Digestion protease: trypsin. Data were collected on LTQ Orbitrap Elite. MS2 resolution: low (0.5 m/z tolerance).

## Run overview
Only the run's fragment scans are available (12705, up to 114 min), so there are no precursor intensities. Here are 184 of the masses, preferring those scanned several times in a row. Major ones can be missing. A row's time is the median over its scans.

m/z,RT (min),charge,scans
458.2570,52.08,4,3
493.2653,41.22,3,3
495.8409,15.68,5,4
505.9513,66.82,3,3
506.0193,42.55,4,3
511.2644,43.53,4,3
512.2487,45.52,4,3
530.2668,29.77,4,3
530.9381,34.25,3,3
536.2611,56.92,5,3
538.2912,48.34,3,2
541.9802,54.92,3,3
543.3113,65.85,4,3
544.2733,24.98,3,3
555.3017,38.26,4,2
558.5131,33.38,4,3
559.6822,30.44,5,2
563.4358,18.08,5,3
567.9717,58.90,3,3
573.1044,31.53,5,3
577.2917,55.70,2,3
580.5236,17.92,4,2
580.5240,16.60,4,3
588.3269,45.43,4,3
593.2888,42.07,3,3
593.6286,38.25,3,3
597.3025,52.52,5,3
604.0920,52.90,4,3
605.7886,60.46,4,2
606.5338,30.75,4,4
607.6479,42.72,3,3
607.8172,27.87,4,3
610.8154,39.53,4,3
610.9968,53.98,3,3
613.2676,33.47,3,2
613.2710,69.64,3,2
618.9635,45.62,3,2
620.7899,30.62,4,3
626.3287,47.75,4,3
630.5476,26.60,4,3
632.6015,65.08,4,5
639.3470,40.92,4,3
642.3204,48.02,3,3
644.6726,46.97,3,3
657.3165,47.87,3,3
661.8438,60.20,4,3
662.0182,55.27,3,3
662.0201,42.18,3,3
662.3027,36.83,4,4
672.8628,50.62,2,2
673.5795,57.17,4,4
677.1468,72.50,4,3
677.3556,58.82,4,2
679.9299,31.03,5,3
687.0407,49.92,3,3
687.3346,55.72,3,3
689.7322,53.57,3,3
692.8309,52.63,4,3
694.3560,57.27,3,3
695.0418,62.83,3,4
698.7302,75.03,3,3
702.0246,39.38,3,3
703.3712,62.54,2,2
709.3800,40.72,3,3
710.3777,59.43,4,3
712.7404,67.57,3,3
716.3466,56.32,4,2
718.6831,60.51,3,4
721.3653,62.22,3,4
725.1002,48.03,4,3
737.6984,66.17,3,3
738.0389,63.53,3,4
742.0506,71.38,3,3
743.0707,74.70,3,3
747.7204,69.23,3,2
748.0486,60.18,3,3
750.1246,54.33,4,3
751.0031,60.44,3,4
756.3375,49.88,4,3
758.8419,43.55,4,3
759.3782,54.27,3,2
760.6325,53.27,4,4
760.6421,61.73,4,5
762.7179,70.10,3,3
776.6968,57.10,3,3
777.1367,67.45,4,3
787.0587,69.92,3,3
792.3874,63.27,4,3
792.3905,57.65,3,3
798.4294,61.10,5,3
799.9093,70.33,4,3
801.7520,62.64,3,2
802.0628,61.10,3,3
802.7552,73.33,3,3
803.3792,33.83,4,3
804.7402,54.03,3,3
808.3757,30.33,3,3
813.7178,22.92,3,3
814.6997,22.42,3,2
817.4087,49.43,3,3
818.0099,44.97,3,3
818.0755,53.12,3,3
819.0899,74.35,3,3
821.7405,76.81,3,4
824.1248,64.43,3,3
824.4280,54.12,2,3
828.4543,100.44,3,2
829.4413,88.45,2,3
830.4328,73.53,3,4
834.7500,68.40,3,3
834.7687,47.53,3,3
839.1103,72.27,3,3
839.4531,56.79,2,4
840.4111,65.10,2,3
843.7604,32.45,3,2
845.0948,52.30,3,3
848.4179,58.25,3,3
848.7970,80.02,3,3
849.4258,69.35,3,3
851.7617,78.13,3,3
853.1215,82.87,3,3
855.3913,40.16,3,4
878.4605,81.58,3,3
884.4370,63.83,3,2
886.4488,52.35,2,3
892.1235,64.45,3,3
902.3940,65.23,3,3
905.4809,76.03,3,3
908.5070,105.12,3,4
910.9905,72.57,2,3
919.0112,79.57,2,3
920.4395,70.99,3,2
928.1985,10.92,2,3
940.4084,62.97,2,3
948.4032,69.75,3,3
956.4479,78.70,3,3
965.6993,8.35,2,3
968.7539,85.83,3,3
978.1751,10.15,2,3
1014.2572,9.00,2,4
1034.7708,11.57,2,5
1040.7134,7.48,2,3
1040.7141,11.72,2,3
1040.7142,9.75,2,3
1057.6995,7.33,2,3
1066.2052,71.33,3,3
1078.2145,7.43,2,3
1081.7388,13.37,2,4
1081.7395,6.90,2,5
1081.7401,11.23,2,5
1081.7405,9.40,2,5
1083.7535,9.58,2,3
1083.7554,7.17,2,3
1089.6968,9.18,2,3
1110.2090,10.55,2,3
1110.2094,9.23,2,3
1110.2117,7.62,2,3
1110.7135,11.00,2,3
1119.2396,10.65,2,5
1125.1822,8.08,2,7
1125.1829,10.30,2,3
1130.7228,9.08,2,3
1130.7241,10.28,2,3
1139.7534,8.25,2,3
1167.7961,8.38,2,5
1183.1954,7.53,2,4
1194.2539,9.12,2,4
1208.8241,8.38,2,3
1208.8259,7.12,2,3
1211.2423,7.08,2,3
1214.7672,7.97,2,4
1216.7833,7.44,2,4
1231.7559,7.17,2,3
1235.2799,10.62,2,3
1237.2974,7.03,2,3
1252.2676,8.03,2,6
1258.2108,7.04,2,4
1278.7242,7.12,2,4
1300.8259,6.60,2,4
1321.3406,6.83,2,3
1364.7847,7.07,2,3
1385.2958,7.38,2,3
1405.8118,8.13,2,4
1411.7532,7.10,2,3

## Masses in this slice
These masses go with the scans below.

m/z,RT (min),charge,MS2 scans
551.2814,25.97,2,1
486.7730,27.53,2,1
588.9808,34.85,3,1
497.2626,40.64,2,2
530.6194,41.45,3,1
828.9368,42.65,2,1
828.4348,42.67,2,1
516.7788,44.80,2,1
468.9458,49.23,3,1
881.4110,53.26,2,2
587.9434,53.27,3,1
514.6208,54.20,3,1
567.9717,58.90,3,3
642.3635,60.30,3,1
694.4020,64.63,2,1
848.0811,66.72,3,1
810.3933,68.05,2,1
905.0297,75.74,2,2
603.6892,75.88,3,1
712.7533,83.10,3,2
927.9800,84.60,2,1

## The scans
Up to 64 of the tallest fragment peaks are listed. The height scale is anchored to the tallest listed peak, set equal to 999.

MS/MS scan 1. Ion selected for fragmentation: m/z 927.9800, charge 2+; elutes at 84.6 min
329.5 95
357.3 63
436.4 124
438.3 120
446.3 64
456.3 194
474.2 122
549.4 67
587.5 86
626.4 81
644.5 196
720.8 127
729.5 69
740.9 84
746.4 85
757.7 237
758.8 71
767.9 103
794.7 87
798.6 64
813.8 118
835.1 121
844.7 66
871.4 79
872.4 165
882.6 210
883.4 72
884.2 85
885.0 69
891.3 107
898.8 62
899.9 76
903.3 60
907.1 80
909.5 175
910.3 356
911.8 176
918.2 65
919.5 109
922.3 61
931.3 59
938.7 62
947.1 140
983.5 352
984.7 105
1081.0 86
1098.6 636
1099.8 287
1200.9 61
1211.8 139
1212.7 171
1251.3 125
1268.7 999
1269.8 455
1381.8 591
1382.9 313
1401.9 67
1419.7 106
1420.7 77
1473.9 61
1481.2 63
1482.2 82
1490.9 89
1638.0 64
Fragment annotation: 436.4 y4 | 549.4 y5 | 882.6 y8 | 983.5 y9 | 1098.6 y10 | 1211.8 y11 | 1268.7 y12 | 1381.8 y13 | 740.9 y14++ | 474.2 b5 | 587.5 b6 | 644.5 b7 | 757.7 b8 | 872.4 b9 | 1419.7 b14 | 1490.9 b15 | 1638.0 b16 | 357.3 b4-H2O | 456.3 b5-H2O | 626.4 b7-H2O | 1401.9 b14-H2O | 1473.9 b15-NH3 | 446.3 a5 | 729.5 a8 | 844.7 a9 | 758.8 b8 iso1 | 984.7 y9 iso1 | 1099.8 y10 iso1 | 1269.8 y12 iso1 | 1382.9 y13 iso1 | 1420.7 b14 iso1
Hits:
- STGEVIGLDTDFALAFAK | 0.99

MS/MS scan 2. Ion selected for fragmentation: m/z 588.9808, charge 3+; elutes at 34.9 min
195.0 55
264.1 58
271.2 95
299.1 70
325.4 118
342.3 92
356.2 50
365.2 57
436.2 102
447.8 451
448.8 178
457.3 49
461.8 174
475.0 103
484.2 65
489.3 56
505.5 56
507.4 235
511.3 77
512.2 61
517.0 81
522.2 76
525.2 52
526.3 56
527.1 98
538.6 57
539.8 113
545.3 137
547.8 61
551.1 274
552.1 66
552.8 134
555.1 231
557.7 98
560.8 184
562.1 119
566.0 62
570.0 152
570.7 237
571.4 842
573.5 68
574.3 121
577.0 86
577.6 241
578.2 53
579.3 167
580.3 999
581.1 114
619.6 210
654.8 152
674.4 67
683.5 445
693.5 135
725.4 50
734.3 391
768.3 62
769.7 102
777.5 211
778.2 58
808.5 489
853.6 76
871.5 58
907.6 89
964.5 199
Fragment annotation: 447.8 y8++ | 505.5 y9++ | 555.1 y10++ | 619.6 y11++ | 683.5 y13++ | 734.3 y14++ | 777.5 y15++ | 299.1 b3 | 871.5 b9 | 436.2 b9++ | 577.0 b12++ | 511.3 b6-NH3 | 271.2 a3 | 654.8 y12++ or b13++
Hits:
- NPSTGAEVDIPARNVPK | 0.99

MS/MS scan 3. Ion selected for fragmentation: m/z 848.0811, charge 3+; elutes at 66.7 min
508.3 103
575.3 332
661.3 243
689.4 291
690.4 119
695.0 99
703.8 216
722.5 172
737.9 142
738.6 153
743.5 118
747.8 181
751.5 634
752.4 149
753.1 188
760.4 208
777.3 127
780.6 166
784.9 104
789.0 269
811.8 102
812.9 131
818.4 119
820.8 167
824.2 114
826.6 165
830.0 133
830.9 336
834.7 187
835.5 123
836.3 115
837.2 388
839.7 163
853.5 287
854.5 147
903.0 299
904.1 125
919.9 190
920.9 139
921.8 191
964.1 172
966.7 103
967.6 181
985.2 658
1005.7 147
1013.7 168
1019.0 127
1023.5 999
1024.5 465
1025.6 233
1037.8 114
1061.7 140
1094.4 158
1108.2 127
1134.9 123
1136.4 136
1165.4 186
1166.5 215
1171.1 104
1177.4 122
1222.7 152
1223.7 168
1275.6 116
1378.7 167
Fragment annotation: 575.3 y6 | 853.5 y8 | 1023.5 y10 | 1136.4 y11 | 1223.7 y12 | 689.4 y14++ | 919.9 y17++ | 508.3 b5 | 1165.4 b10 | 1222.7 b11 | 703.8 b13++ | 760.4 b14++ | 789.0 b15++ | 903.0 b17++ | 751.5 b14-H2O++ | 854.5 y8 iso1 | 1024.5 y10 iso1
Hits:
- NAGQHPVFWQGPSLGLDYGGQGTR | 0.99

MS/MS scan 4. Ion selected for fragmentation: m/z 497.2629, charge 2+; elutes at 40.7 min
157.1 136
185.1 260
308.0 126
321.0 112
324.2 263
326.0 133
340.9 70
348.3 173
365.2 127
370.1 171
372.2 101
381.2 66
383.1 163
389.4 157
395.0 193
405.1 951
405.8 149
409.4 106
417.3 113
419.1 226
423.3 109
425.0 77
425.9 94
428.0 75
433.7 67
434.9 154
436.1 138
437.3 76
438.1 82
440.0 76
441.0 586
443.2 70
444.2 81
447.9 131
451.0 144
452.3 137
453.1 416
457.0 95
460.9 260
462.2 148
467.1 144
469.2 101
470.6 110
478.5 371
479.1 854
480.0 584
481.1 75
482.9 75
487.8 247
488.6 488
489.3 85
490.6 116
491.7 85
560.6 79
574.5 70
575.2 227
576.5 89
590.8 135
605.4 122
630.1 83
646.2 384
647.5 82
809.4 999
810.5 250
Fragment annotation: 389.4 y3 | 575.2 y4 | 646.2 y5 | 809.4 y6 | 405.1 y6++ | 185.1 b2 | 348.3 b3 | 419.1 b4 | 605.4 b5 | 157.1 a2 | 488.6 p-H2O++ | 810.5 y6 iso1
Hits:
- AIYAWNQK | 0.98

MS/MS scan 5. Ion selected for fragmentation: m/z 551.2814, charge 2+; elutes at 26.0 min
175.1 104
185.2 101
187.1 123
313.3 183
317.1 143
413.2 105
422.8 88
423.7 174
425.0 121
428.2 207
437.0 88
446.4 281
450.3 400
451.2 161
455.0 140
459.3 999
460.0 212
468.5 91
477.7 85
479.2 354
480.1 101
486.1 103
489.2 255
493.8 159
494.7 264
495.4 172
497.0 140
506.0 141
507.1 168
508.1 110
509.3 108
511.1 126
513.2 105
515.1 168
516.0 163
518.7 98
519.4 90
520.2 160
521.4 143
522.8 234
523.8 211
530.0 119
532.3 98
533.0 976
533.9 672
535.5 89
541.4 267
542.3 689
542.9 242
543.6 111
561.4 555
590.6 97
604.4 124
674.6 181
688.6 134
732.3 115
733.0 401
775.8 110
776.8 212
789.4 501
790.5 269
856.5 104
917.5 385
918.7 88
Fragment annotation: 175.1 y1 | 446.4 y4 | 561.4 y5 | 789.4 y7 | 917.5 y8 | 459.3 y8++ | 185.2 b2 | 313.3 b3 | 541.4 b5 | 856.5 b8 | 542.3 p-H2O++ | 790.5 y7 iso1 | 918.7 y8 iso1
Hits:
- IAQDLDEAAR | 0.99

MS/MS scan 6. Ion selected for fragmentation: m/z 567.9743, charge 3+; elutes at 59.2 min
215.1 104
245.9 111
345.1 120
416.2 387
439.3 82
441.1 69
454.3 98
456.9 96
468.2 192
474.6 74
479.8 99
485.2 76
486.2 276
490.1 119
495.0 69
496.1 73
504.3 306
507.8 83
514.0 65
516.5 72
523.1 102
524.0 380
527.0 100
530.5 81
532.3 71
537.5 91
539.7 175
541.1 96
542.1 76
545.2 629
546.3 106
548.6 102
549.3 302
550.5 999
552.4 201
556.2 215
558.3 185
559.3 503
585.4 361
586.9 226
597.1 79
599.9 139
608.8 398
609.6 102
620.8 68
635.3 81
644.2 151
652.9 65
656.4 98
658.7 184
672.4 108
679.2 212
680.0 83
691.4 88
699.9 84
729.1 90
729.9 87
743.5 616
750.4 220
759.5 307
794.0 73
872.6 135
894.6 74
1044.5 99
Fragment annotation: 345.1 y3 | 416.2 y4 | 545.2 y5 | 524.0 y10++ | 559.3 y11++ | 608.8 y12++ | 759.5 y15++ | 486.2 b5 | 585.4 b6 | 656.4 b7 | 1044.5 b11 | 644.2 b13++ | 679.2 b14++ | 729.1 b15++ | 468.2 b5-H2O | 514.0 b11-H2O++ | 546.3 y5 iso1
Hits:
- AITTVVADTGDIEAVAR | 0.99

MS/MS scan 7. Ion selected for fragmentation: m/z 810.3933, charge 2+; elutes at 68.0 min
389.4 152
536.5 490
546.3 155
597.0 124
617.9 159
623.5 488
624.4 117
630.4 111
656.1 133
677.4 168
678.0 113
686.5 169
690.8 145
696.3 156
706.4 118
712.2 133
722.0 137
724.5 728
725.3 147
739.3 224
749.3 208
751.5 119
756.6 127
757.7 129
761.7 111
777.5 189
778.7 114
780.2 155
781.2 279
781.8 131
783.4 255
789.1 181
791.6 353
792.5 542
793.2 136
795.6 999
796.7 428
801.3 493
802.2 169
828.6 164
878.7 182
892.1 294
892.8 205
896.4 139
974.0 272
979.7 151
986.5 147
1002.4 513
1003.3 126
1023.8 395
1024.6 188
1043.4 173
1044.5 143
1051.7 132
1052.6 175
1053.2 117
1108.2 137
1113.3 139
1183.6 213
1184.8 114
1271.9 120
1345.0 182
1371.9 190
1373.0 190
Fragment annotation: 389.4 y3 | 536.5 y4 | 623.5 y5 | 724.5 y6 | 795.6 y7 | 1023.8 y9 | 1183.6 y10 | 1371.9 y12 | 686.5 y12++ | 712.2 b6 | 896.4 b8 | 706.4 y6-H2O | 801.3 p-H2O++ | 624.4 y5 iso1 | 796.7 y7 iso1 | 1373.0 y12 iso1
Hits:
- FTTSC[Carbamidomethyl]DIATSFLTR | 0.99

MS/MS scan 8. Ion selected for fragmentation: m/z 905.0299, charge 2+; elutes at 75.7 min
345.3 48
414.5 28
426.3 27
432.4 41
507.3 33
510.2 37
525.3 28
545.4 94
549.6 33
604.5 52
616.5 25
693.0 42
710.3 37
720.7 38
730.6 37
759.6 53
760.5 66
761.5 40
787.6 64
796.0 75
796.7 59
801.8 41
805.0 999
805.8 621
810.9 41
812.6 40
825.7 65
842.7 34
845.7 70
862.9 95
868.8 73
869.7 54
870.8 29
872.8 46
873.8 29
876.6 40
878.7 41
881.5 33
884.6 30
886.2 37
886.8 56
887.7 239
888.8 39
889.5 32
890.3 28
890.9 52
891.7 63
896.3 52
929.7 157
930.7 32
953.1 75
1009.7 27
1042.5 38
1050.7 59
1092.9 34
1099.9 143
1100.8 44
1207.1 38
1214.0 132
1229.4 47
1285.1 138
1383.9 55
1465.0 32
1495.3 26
Fragment annotation: 345.3 y3 | 432.4 y4 | 545.4 y5 | 759.6 y7 | 872.8 y8 | 929.7 y9 | 1099.9 y11 | 1214.0 y12 | 1285.1 y13 | 1383.9 y14 | 805.0 y16++ | 426.3 b4 | 525.3 b5 | 1050.7 b11 | 1465.0 b15 | 414.5 y4-H2O | 896.3 p-H2O++ | 873.8 y8 iso1 | 930.7 y9 iso1 | 1100.8 y11 iso1
Hits:
- SIPQVANGLGITILSTPK | 0.99

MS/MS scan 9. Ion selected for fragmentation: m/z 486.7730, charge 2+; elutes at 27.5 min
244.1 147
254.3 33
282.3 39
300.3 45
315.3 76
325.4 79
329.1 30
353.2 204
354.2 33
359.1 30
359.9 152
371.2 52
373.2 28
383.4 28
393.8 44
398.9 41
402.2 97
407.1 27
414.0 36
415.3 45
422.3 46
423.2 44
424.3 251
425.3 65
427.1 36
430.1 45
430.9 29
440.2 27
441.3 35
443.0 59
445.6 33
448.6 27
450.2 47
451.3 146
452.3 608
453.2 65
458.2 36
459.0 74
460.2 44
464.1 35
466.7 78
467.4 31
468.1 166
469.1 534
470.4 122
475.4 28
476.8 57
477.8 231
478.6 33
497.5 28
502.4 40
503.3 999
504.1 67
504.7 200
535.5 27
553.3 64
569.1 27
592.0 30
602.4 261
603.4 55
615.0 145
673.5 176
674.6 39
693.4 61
Fragment annotation: 244.1 y2 | 315.3 y3 | 402.2 y4 | 503.3 y5 | 602.4 y6 | 673.5 y7 | 300.3 b3 | 371.2 b4 | 470.4 b5 | 282.3 b3-H2O | 353.2 b4-H2O | 452.3 b5-H2O | 477.8 p-H2O++ | 354.2 b4-H2O iso1 | 453.2 b5-H2O iso1 | 603.4 y6 iso1 | 674.6 y7 iso1
Hits:
- EGLAVTSAPK | 0.99

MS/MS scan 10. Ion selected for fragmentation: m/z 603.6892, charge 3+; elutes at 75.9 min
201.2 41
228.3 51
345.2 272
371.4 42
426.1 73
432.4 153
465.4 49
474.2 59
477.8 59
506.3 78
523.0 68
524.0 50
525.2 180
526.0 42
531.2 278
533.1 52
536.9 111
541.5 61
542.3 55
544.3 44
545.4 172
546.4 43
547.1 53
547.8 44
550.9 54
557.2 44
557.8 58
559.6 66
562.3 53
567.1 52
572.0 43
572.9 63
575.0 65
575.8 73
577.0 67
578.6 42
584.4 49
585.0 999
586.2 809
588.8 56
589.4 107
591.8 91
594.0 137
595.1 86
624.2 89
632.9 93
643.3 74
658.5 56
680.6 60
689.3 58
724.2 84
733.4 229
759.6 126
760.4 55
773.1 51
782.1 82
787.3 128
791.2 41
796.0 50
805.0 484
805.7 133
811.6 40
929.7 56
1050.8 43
The same neutral mass as scan 8, at another charge and at about the same time. The peaks in common include scan 8's b5, b11, y3, y5, y7, y9 and y16++.
Fragment annotation: 345.2 y3 | 545.4 y5 | 658.5 y6 | 759.6 y7 | 929.7 y9 | 465.4 y9++ | 805.0 y16++ | 201.2 b2 | 525.2 b5 | 1050.8 b11 | 632.9 b13++ | 733.4 b15++ | 624.2 b13-H2O++ | 724.2 b15-H2O++ | 526.0 b5 iso1 | 546.4 y5 iso1 | 760.4 y7 iso1
Hits:
- SIPQVANGLGITILSTPK | 0.99

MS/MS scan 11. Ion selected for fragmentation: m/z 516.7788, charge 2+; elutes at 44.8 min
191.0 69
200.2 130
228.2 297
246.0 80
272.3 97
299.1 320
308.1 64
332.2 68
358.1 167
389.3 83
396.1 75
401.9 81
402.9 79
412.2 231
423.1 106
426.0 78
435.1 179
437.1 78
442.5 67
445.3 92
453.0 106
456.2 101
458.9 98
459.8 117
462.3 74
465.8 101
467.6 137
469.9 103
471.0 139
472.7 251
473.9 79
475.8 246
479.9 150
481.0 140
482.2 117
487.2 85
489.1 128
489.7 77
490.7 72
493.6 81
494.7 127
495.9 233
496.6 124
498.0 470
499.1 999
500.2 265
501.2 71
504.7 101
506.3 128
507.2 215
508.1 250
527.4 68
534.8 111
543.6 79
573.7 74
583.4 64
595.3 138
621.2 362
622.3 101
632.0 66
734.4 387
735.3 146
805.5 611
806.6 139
Fragment annotation: 435.1 y3 | 506.3 y4 | 621.2 y5 | 734.4 y6 | 805.5 y7 | 459.8 y8++ | 228.2 b2 | 299.1 b3 | 412.2 b4 | 200.2 a2 | 622.3 y5 iso1 | 735.3 y6 iso1 | 806.6 y7 iso1
Hits:
- NLALDAPYR | 0.99

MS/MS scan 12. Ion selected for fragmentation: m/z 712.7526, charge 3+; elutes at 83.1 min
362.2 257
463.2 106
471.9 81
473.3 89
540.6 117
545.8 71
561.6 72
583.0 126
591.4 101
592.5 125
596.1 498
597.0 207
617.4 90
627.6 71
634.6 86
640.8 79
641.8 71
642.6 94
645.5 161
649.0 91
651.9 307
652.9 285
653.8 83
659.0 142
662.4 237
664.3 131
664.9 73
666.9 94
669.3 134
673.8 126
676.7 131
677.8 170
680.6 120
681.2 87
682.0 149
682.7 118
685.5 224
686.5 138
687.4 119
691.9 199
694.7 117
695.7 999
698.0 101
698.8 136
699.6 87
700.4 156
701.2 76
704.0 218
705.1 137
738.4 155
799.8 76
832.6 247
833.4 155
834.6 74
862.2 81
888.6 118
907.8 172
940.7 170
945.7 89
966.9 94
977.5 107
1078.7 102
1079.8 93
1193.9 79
Fragment annotation: 362.2 y4 | 463.2 y5 | 591.4 y6 | 662.4 y7 | 832.6 y9 | 473.3 y10++ | 1078.7 b10 | 596.1 b11++ | 738.4 b14++ | 945.7 y10 or b9-H2O | 833.4 y9 iso1
Hits:
- AIPLLLEGRDLIGLAQTGTGK | 0.99

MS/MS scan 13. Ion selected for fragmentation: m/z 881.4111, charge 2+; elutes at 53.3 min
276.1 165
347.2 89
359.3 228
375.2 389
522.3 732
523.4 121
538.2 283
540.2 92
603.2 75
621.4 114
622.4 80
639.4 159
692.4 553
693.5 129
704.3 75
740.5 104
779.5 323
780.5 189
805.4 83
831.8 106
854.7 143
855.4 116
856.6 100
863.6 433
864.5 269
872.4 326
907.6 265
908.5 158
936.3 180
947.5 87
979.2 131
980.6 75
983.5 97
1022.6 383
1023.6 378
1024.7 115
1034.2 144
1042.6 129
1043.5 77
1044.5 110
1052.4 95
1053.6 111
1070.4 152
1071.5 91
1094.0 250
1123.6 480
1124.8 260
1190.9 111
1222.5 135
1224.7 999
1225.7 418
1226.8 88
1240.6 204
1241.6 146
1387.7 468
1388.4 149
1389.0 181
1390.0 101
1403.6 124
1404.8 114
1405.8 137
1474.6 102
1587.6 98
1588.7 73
Fragment annotation: 359.3 y3 | 522.3 y4 | 692.4 y6 | 779.5 y7 | 907.6 y8 | 1022.6 y9 | 1123.6 y10 | 1224.7 y11 | 1387.7 y12 | 276.1 b2 | 375.2 b3 | 538.2 b4 | 639.4 b5 | 740.5 b6 | 855.4 b7 | 983.5 b8 | 1070.4 b9 | 1240.6 b11 | 1403.6 b12 | 1474.6 b13 | 621.4 b5-H2O | 1052.4 b9-H2O | 1222.5 b11-H2O | 347.2 a3 | 872.4 p-H2O++ | 523.4 y4 iso1 | 693.5 y6 iso1 | 780.5 y7 iso1 | 908.5 y8 iso1 | 1071.5 b9 iso1 | 1124.8 y10 iso1 | 1225.7 y11 iso1 | 1241.6 b11 iso1 | 1404.8 b12 iso1
Hits:
- C[Carbamidomethyl]DVYTTDQSGLYAIR | 0.99

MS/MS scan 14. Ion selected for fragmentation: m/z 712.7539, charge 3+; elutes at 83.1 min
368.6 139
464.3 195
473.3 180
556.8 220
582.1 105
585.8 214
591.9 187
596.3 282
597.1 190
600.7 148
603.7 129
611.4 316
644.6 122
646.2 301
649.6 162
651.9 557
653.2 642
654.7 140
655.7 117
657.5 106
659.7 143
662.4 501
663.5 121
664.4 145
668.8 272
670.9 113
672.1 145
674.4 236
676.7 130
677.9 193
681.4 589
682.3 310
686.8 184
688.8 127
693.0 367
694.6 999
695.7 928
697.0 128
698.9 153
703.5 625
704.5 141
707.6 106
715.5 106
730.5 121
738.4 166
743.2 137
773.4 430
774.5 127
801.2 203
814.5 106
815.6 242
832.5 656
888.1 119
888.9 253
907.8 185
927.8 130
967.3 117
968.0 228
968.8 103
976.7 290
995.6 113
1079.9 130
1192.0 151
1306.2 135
The same precursor as scan 12 and at about the same time. Shared peaks include that scan's b11++, b14++, y7, y9 and y10++.
Fragment annotation: 662.4 y7 | 832.5 y9 | 473.3 y10++ | 976.7 y19++ | 651.9 y19+++ | 596.3 b11++ | 653.2 b12++ | 681.4 b13++ | 738.4 b14++ | 773.4 b15++ | 888.1 b17++ | 967.3 b19++ | 995.6 b20++ | 663.5 y7 iso1
Hits:
- AIPLLLEGRDLIGLAQTGTGK | 0.99

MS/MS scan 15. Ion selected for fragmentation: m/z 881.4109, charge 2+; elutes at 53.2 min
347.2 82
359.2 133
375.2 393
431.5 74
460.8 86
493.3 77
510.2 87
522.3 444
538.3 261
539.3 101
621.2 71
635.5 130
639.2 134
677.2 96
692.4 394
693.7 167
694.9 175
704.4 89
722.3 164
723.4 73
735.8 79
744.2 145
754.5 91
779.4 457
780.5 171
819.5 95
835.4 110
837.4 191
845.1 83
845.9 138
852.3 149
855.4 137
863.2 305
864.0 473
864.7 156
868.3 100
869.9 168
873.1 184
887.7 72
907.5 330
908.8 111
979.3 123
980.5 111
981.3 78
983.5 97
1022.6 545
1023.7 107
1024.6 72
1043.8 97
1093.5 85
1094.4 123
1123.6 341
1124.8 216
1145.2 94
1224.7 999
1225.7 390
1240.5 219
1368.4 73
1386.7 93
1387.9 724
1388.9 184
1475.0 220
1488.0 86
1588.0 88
The same precursor as scan 13 and at about the same time. Recurring here: scan 13's y4, y6, y7, y8, y9, y10, y11 and y12.
Fragment annotation: 359.2 y3 | 522.3 y4 | 635.5 y5 | 692.4 y6 | 779.4 y7 | 907.5 y8 | 1022.6 y9 | 1123.6 y10 | 1224.7 y11 | 1387.9 y12 | 744.2 y13++ | 375.2 b3 | 538.3 b4 | 639.2 b5 | 855.4 b7 | 983.5 b8 | 1240.5 b11 | 621.2 b5-H2O | 722.3 b6-H2O | 837.4 b7-H2O | 1386.7 b12-NH3 | 347.2 a3 | 510.2 a4 | 539.3 b4 iso1 | 723.4 b6-H2O iso1 | 780.5 y7 iso1 | 1023.7 y9 iso1 | 1124.8 y10 iso1 | 1225.7 y11 iso1 | 1388.9 y12 iso1
Hits:
- C[Carbamidomethyl]DVYTTDQSGLYAIR | 0.99

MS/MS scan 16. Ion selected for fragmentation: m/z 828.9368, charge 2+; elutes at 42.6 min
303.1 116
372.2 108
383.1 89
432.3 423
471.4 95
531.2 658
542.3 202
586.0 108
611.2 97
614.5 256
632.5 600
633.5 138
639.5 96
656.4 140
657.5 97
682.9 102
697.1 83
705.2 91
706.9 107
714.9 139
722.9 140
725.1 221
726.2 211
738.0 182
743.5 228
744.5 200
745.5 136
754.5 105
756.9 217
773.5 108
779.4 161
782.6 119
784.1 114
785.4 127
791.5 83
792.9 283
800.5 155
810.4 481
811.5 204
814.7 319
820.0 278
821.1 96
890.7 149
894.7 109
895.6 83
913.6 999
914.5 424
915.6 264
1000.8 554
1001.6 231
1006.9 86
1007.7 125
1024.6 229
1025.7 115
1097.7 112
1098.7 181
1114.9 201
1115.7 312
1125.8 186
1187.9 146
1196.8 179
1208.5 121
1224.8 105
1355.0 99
Fragment annotation: 303.1 y2 | 432.3 y3 | 531.2 y4 | 632.5 y5 | 913.6 y8 | 1000.8 y9 | 1114.9 y10 | 471.4 b4 | 542.3 b5 | 656.4 b6 | 743.5 b7 | 1024.6 b10 | 1125.8 b11 | 1224.8 b12 | 614.5 y5-H2O | 639.5 b6-NH3 | 1097.7 y10-NH3 or a11 | 633.5 y5 iso1 | 914.5 y8 iso1 | 1001.6 y9 iso1 | 1025.7 b10 iso1
Hits:
- VLEEANSPALTVEQR via the M+1 peak | 0.99

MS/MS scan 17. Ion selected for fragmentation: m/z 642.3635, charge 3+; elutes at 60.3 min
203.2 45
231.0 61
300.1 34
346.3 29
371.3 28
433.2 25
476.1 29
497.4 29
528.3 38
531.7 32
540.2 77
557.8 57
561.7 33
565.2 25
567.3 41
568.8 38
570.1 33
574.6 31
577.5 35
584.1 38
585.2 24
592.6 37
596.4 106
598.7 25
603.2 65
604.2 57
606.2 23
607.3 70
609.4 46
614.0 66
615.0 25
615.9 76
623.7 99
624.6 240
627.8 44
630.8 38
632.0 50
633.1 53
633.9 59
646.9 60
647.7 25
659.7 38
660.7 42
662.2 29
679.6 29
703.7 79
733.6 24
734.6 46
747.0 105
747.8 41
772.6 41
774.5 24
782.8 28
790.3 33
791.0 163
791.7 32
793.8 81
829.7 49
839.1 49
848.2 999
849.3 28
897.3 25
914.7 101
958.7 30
Fragment annotation: 793.8 y7 | 596.4 y10++ | 747.0 y13++ | 791.0 y14++ | 848.2 y15++ | 346.3 b3 | 433.2 b4 | 203.2 a2
Hits:
- TEDSSLTLERPPVVIIR | 0.99

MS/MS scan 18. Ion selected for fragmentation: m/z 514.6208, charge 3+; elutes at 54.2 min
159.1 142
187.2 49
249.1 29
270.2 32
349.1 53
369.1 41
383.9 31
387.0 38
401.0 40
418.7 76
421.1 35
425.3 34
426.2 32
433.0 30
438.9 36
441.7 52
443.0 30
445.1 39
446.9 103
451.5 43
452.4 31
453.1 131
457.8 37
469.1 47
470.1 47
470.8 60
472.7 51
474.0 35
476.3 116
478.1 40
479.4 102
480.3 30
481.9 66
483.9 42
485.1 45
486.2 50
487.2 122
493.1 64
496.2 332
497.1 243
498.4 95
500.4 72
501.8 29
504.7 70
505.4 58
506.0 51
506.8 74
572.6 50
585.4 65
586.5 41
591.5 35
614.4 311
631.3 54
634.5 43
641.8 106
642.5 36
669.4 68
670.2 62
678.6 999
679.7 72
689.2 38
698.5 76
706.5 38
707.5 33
Fragment annotation: 706.5 y6 | 678.6 y12++ | 453.1 b4 | 476.3 b9++ | 641.8 b12++ | 159.1 a2 | 446.9 y12-H2O+++ or y12-NH3+++
Hits:
- SVEHRGGLDAFLLK | 0.99

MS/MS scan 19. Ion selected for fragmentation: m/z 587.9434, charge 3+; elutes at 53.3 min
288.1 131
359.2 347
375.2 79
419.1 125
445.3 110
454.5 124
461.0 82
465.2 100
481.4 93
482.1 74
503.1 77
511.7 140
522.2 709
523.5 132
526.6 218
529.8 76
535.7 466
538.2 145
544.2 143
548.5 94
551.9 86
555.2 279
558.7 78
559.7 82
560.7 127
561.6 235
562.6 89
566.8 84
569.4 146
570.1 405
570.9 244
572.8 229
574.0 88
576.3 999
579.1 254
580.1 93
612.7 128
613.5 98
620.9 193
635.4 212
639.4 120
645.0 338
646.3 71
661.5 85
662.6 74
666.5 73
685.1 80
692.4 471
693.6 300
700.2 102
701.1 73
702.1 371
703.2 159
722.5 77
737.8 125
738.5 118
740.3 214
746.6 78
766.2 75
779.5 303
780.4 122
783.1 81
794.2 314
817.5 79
Same neutral mass as scan 13, at another charge and at about the same time. Recurring here: that scan's b3, b4, b6, y3, y4, y6 and y7.
Fragment annotation: 288.1 y2 | 359.2 y3 | 522.2 y4 | 635.4 y5 | 692.4 y6 | 779.5 y7 | 454.5 y8++ | 511.7 y9++ | 375.2 b3 | 538.2 b4 | 740.3 b6 | 535.7 b9++ | 620.9 b11++ | 702.1 b12++ | 737.8 b13++ | 794.2 b14++ | 780.4 y7 iso1
Hits:
- C[Carbamidomethyl]DVYTTDQSGLYAIR | 0.99

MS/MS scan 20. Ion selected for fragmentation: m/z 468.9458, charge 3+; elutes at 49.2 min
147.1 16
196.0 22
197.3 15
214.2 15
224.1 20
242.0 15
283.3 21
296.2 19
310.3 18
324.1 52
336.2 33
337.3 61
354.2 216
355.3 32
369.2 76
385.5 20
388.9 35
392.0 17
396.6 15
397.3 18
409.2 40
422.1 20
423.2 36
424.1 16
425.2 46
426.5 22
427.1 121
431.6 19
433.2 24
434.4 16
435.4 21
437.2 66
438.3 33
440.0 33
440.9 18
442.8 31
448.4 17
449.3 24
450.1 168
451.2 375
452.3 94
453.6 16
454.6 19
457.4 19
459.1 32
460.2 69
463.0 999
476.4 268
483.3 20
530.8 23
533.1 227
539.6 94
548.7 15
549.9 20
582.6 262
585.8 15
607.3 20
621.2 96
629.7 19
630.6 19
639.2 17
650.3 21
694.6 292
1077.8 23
Fragment annotation: 423.2 y3 | 369.2 y6++ | 427.1 y7++ | 476.4 y8++ | 533.1 y9++ | 582.6 y10++ | 224.1 b2-H2O | 324.1 b3-NH3 | 437.2 b4-NH3 | 650.3 b6-H2O | 539.6 b10-H2O++ | 621.2 b11-H2O++ or b11-NH3++ | 463.0 p-H2O+++
Hits:
- QLVIVDRASLYK | 0.99

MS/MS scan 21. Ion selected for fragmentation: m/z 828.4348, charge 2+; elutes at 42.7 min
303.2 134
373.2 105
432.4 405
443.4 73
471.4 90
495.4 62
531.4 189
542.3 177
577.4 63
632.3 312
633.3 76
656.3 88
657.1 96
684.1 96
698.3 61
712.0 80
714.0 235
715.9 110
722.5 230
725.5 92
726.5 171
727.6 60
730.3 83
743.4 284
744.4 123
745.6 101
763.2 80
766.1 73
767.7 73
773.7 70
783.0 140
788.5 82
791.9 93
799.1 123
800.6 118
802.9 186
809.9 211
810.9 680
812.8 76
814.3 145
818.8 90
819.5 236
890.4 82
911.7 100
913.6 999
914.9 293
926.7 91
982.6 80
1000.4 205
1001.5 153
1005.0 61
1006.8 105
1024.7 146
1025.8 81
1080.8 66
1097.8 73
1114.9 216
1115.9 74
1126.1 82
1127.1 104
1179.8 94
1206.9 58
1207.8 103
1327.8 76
Fragment annotation: 303.2 y2 | 432.4 y3 | 531.4 y4 | 632.3 y5 | 913.6 y8 | 1000.4 y9 | 722.5 y13++ | 471.4 b4 | 542.3 b5 | 656.3 b6 | 743.4 b7 | 1024.7 b10 | 982.6 y9-H2O | 725.5 b7-H2O | 726.5 b7-NH3 | 1207.8 b12-NH3 | 443.4 a4 | 819.5 p-H2O++ | 633.3 y5 iso1 | 727.6 b7-NH3 iso1 | 744.4 b7 iso1 | 1001.5 y9 iso1 | 1025.8 b10 iso1
Hits:
- VLEEANSPALTVEQR | 0.99

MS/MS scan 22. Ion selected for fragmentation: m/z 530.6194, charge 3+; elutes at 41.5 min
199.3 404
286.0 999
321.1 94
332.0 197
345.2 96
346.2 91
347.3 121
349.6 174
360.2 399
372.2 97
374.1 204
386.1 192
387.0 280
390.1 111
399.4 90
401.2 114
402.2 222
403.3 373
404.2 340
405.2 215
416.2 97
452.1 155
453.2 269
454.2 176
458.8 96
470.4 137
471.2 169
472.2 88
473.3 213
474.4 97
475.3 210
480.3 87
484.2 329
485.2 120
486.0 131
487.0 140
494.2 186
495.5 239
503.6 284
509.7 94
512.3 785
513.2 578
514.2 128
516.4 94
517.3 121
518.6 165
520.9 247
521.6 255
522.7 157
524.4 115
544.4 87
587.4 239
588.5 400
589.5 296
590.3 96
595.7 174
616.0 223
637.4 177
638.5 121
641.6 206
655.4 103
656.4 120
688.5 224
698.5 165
Fragment annotation: 360.2 y3 | 473.3 y4 | 544.4 y5 | 641.6 y6 | 698.5 y7 | 401.2 b5 | 475.3 b11++ | 616.0 b14++
Hits:
- AGSANPSPPIGPALGQR | 0.90

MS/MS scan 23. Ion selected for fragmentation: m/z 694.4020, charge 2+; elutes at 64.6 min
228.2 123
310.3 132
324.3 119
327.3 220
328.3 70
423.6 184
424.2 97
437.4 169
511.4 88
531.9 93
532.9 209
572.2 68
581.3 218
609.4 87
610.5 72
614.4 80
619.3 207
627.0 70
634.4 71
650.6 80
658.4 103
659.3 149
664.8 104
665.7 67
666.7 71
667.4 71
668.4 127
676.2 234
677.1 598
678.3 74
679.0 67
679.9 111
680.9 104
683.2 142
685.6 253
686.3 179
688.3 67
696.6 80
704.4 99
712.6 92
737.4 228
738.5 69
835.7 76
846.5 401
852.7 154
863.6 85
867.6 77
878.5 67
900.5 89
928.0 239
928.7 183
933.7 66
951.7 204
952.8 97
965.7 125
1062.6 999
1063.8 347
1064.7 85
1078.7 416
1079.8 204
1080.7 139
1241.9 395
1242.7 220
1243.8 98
Fragment annotation: 310.3 y2 | 423.6 y3 | 581.3 y5 | 737.4 y6 | 852.7 y7 | 951.7 y8 | 532.9 y9++ | 324.3 b3 | 437.4 b4 | 878.5 b8 | 965.7 b9 | 1078.7 b10 | 1241.9 b11 | 835.7 y7-NH3 | 933.7 y8-H2O | 634.4 b6-NH3 | 685.6 p-H2O++ | 738.5 y6 iso1 | 952.8 y8 iso1 | 1079.8 b10 iso1
Hits:
- [Gln->pyro-Glu]-QLVIVDRASLYK | 0.99

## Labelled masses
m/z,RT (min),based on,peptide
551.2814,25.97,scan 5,IAQDLDEAAR
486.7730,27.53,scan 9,EGLAVTSAPK
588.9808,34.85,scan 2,NPSTGAEVDIPARNVPK
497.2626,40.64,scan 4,AIYAWNQK
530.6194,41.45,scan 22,AGSANPSPPIGPALGQR
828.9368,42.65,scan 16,VLEEANSPALTVEQR via the M+1 peak
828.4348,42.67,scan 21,VLEEANSPALTVEQR
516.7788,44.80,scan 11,NLALDAPYR
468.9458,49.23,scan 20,QLVIVDRASLYK
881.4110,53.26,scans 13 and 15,C[Carbamidomethyl]DVYTTDQSGLYAIR
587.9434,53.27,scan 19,C[Carbamidomethyl]DVYTTDQSGLYAIR
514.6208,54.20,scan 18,SVEHRGGLDAFLLK
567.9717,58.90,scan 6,AITTVVADTGDIEAVAR
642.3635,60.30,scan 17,TEDSSLTLERPPVVIIR
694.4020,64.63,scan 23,[Gln->pyro-Glu]-QLVIVDRASLYK
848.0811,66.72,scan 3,NAGQHPVFWQGPSLGLDYGGQGTR
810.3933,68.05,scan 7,FTTSC[Carbamidomethyl]DIATSFLTR
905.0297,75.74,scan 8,SIPQVANGLGITILSTPK
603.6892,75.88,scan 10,SIPQVANGLGITILSTPK
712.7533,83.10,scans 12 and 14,AIPLLLEGRDLIGLAQTGTGK
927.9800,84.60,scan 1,STGEVIGLDTDFALAFAK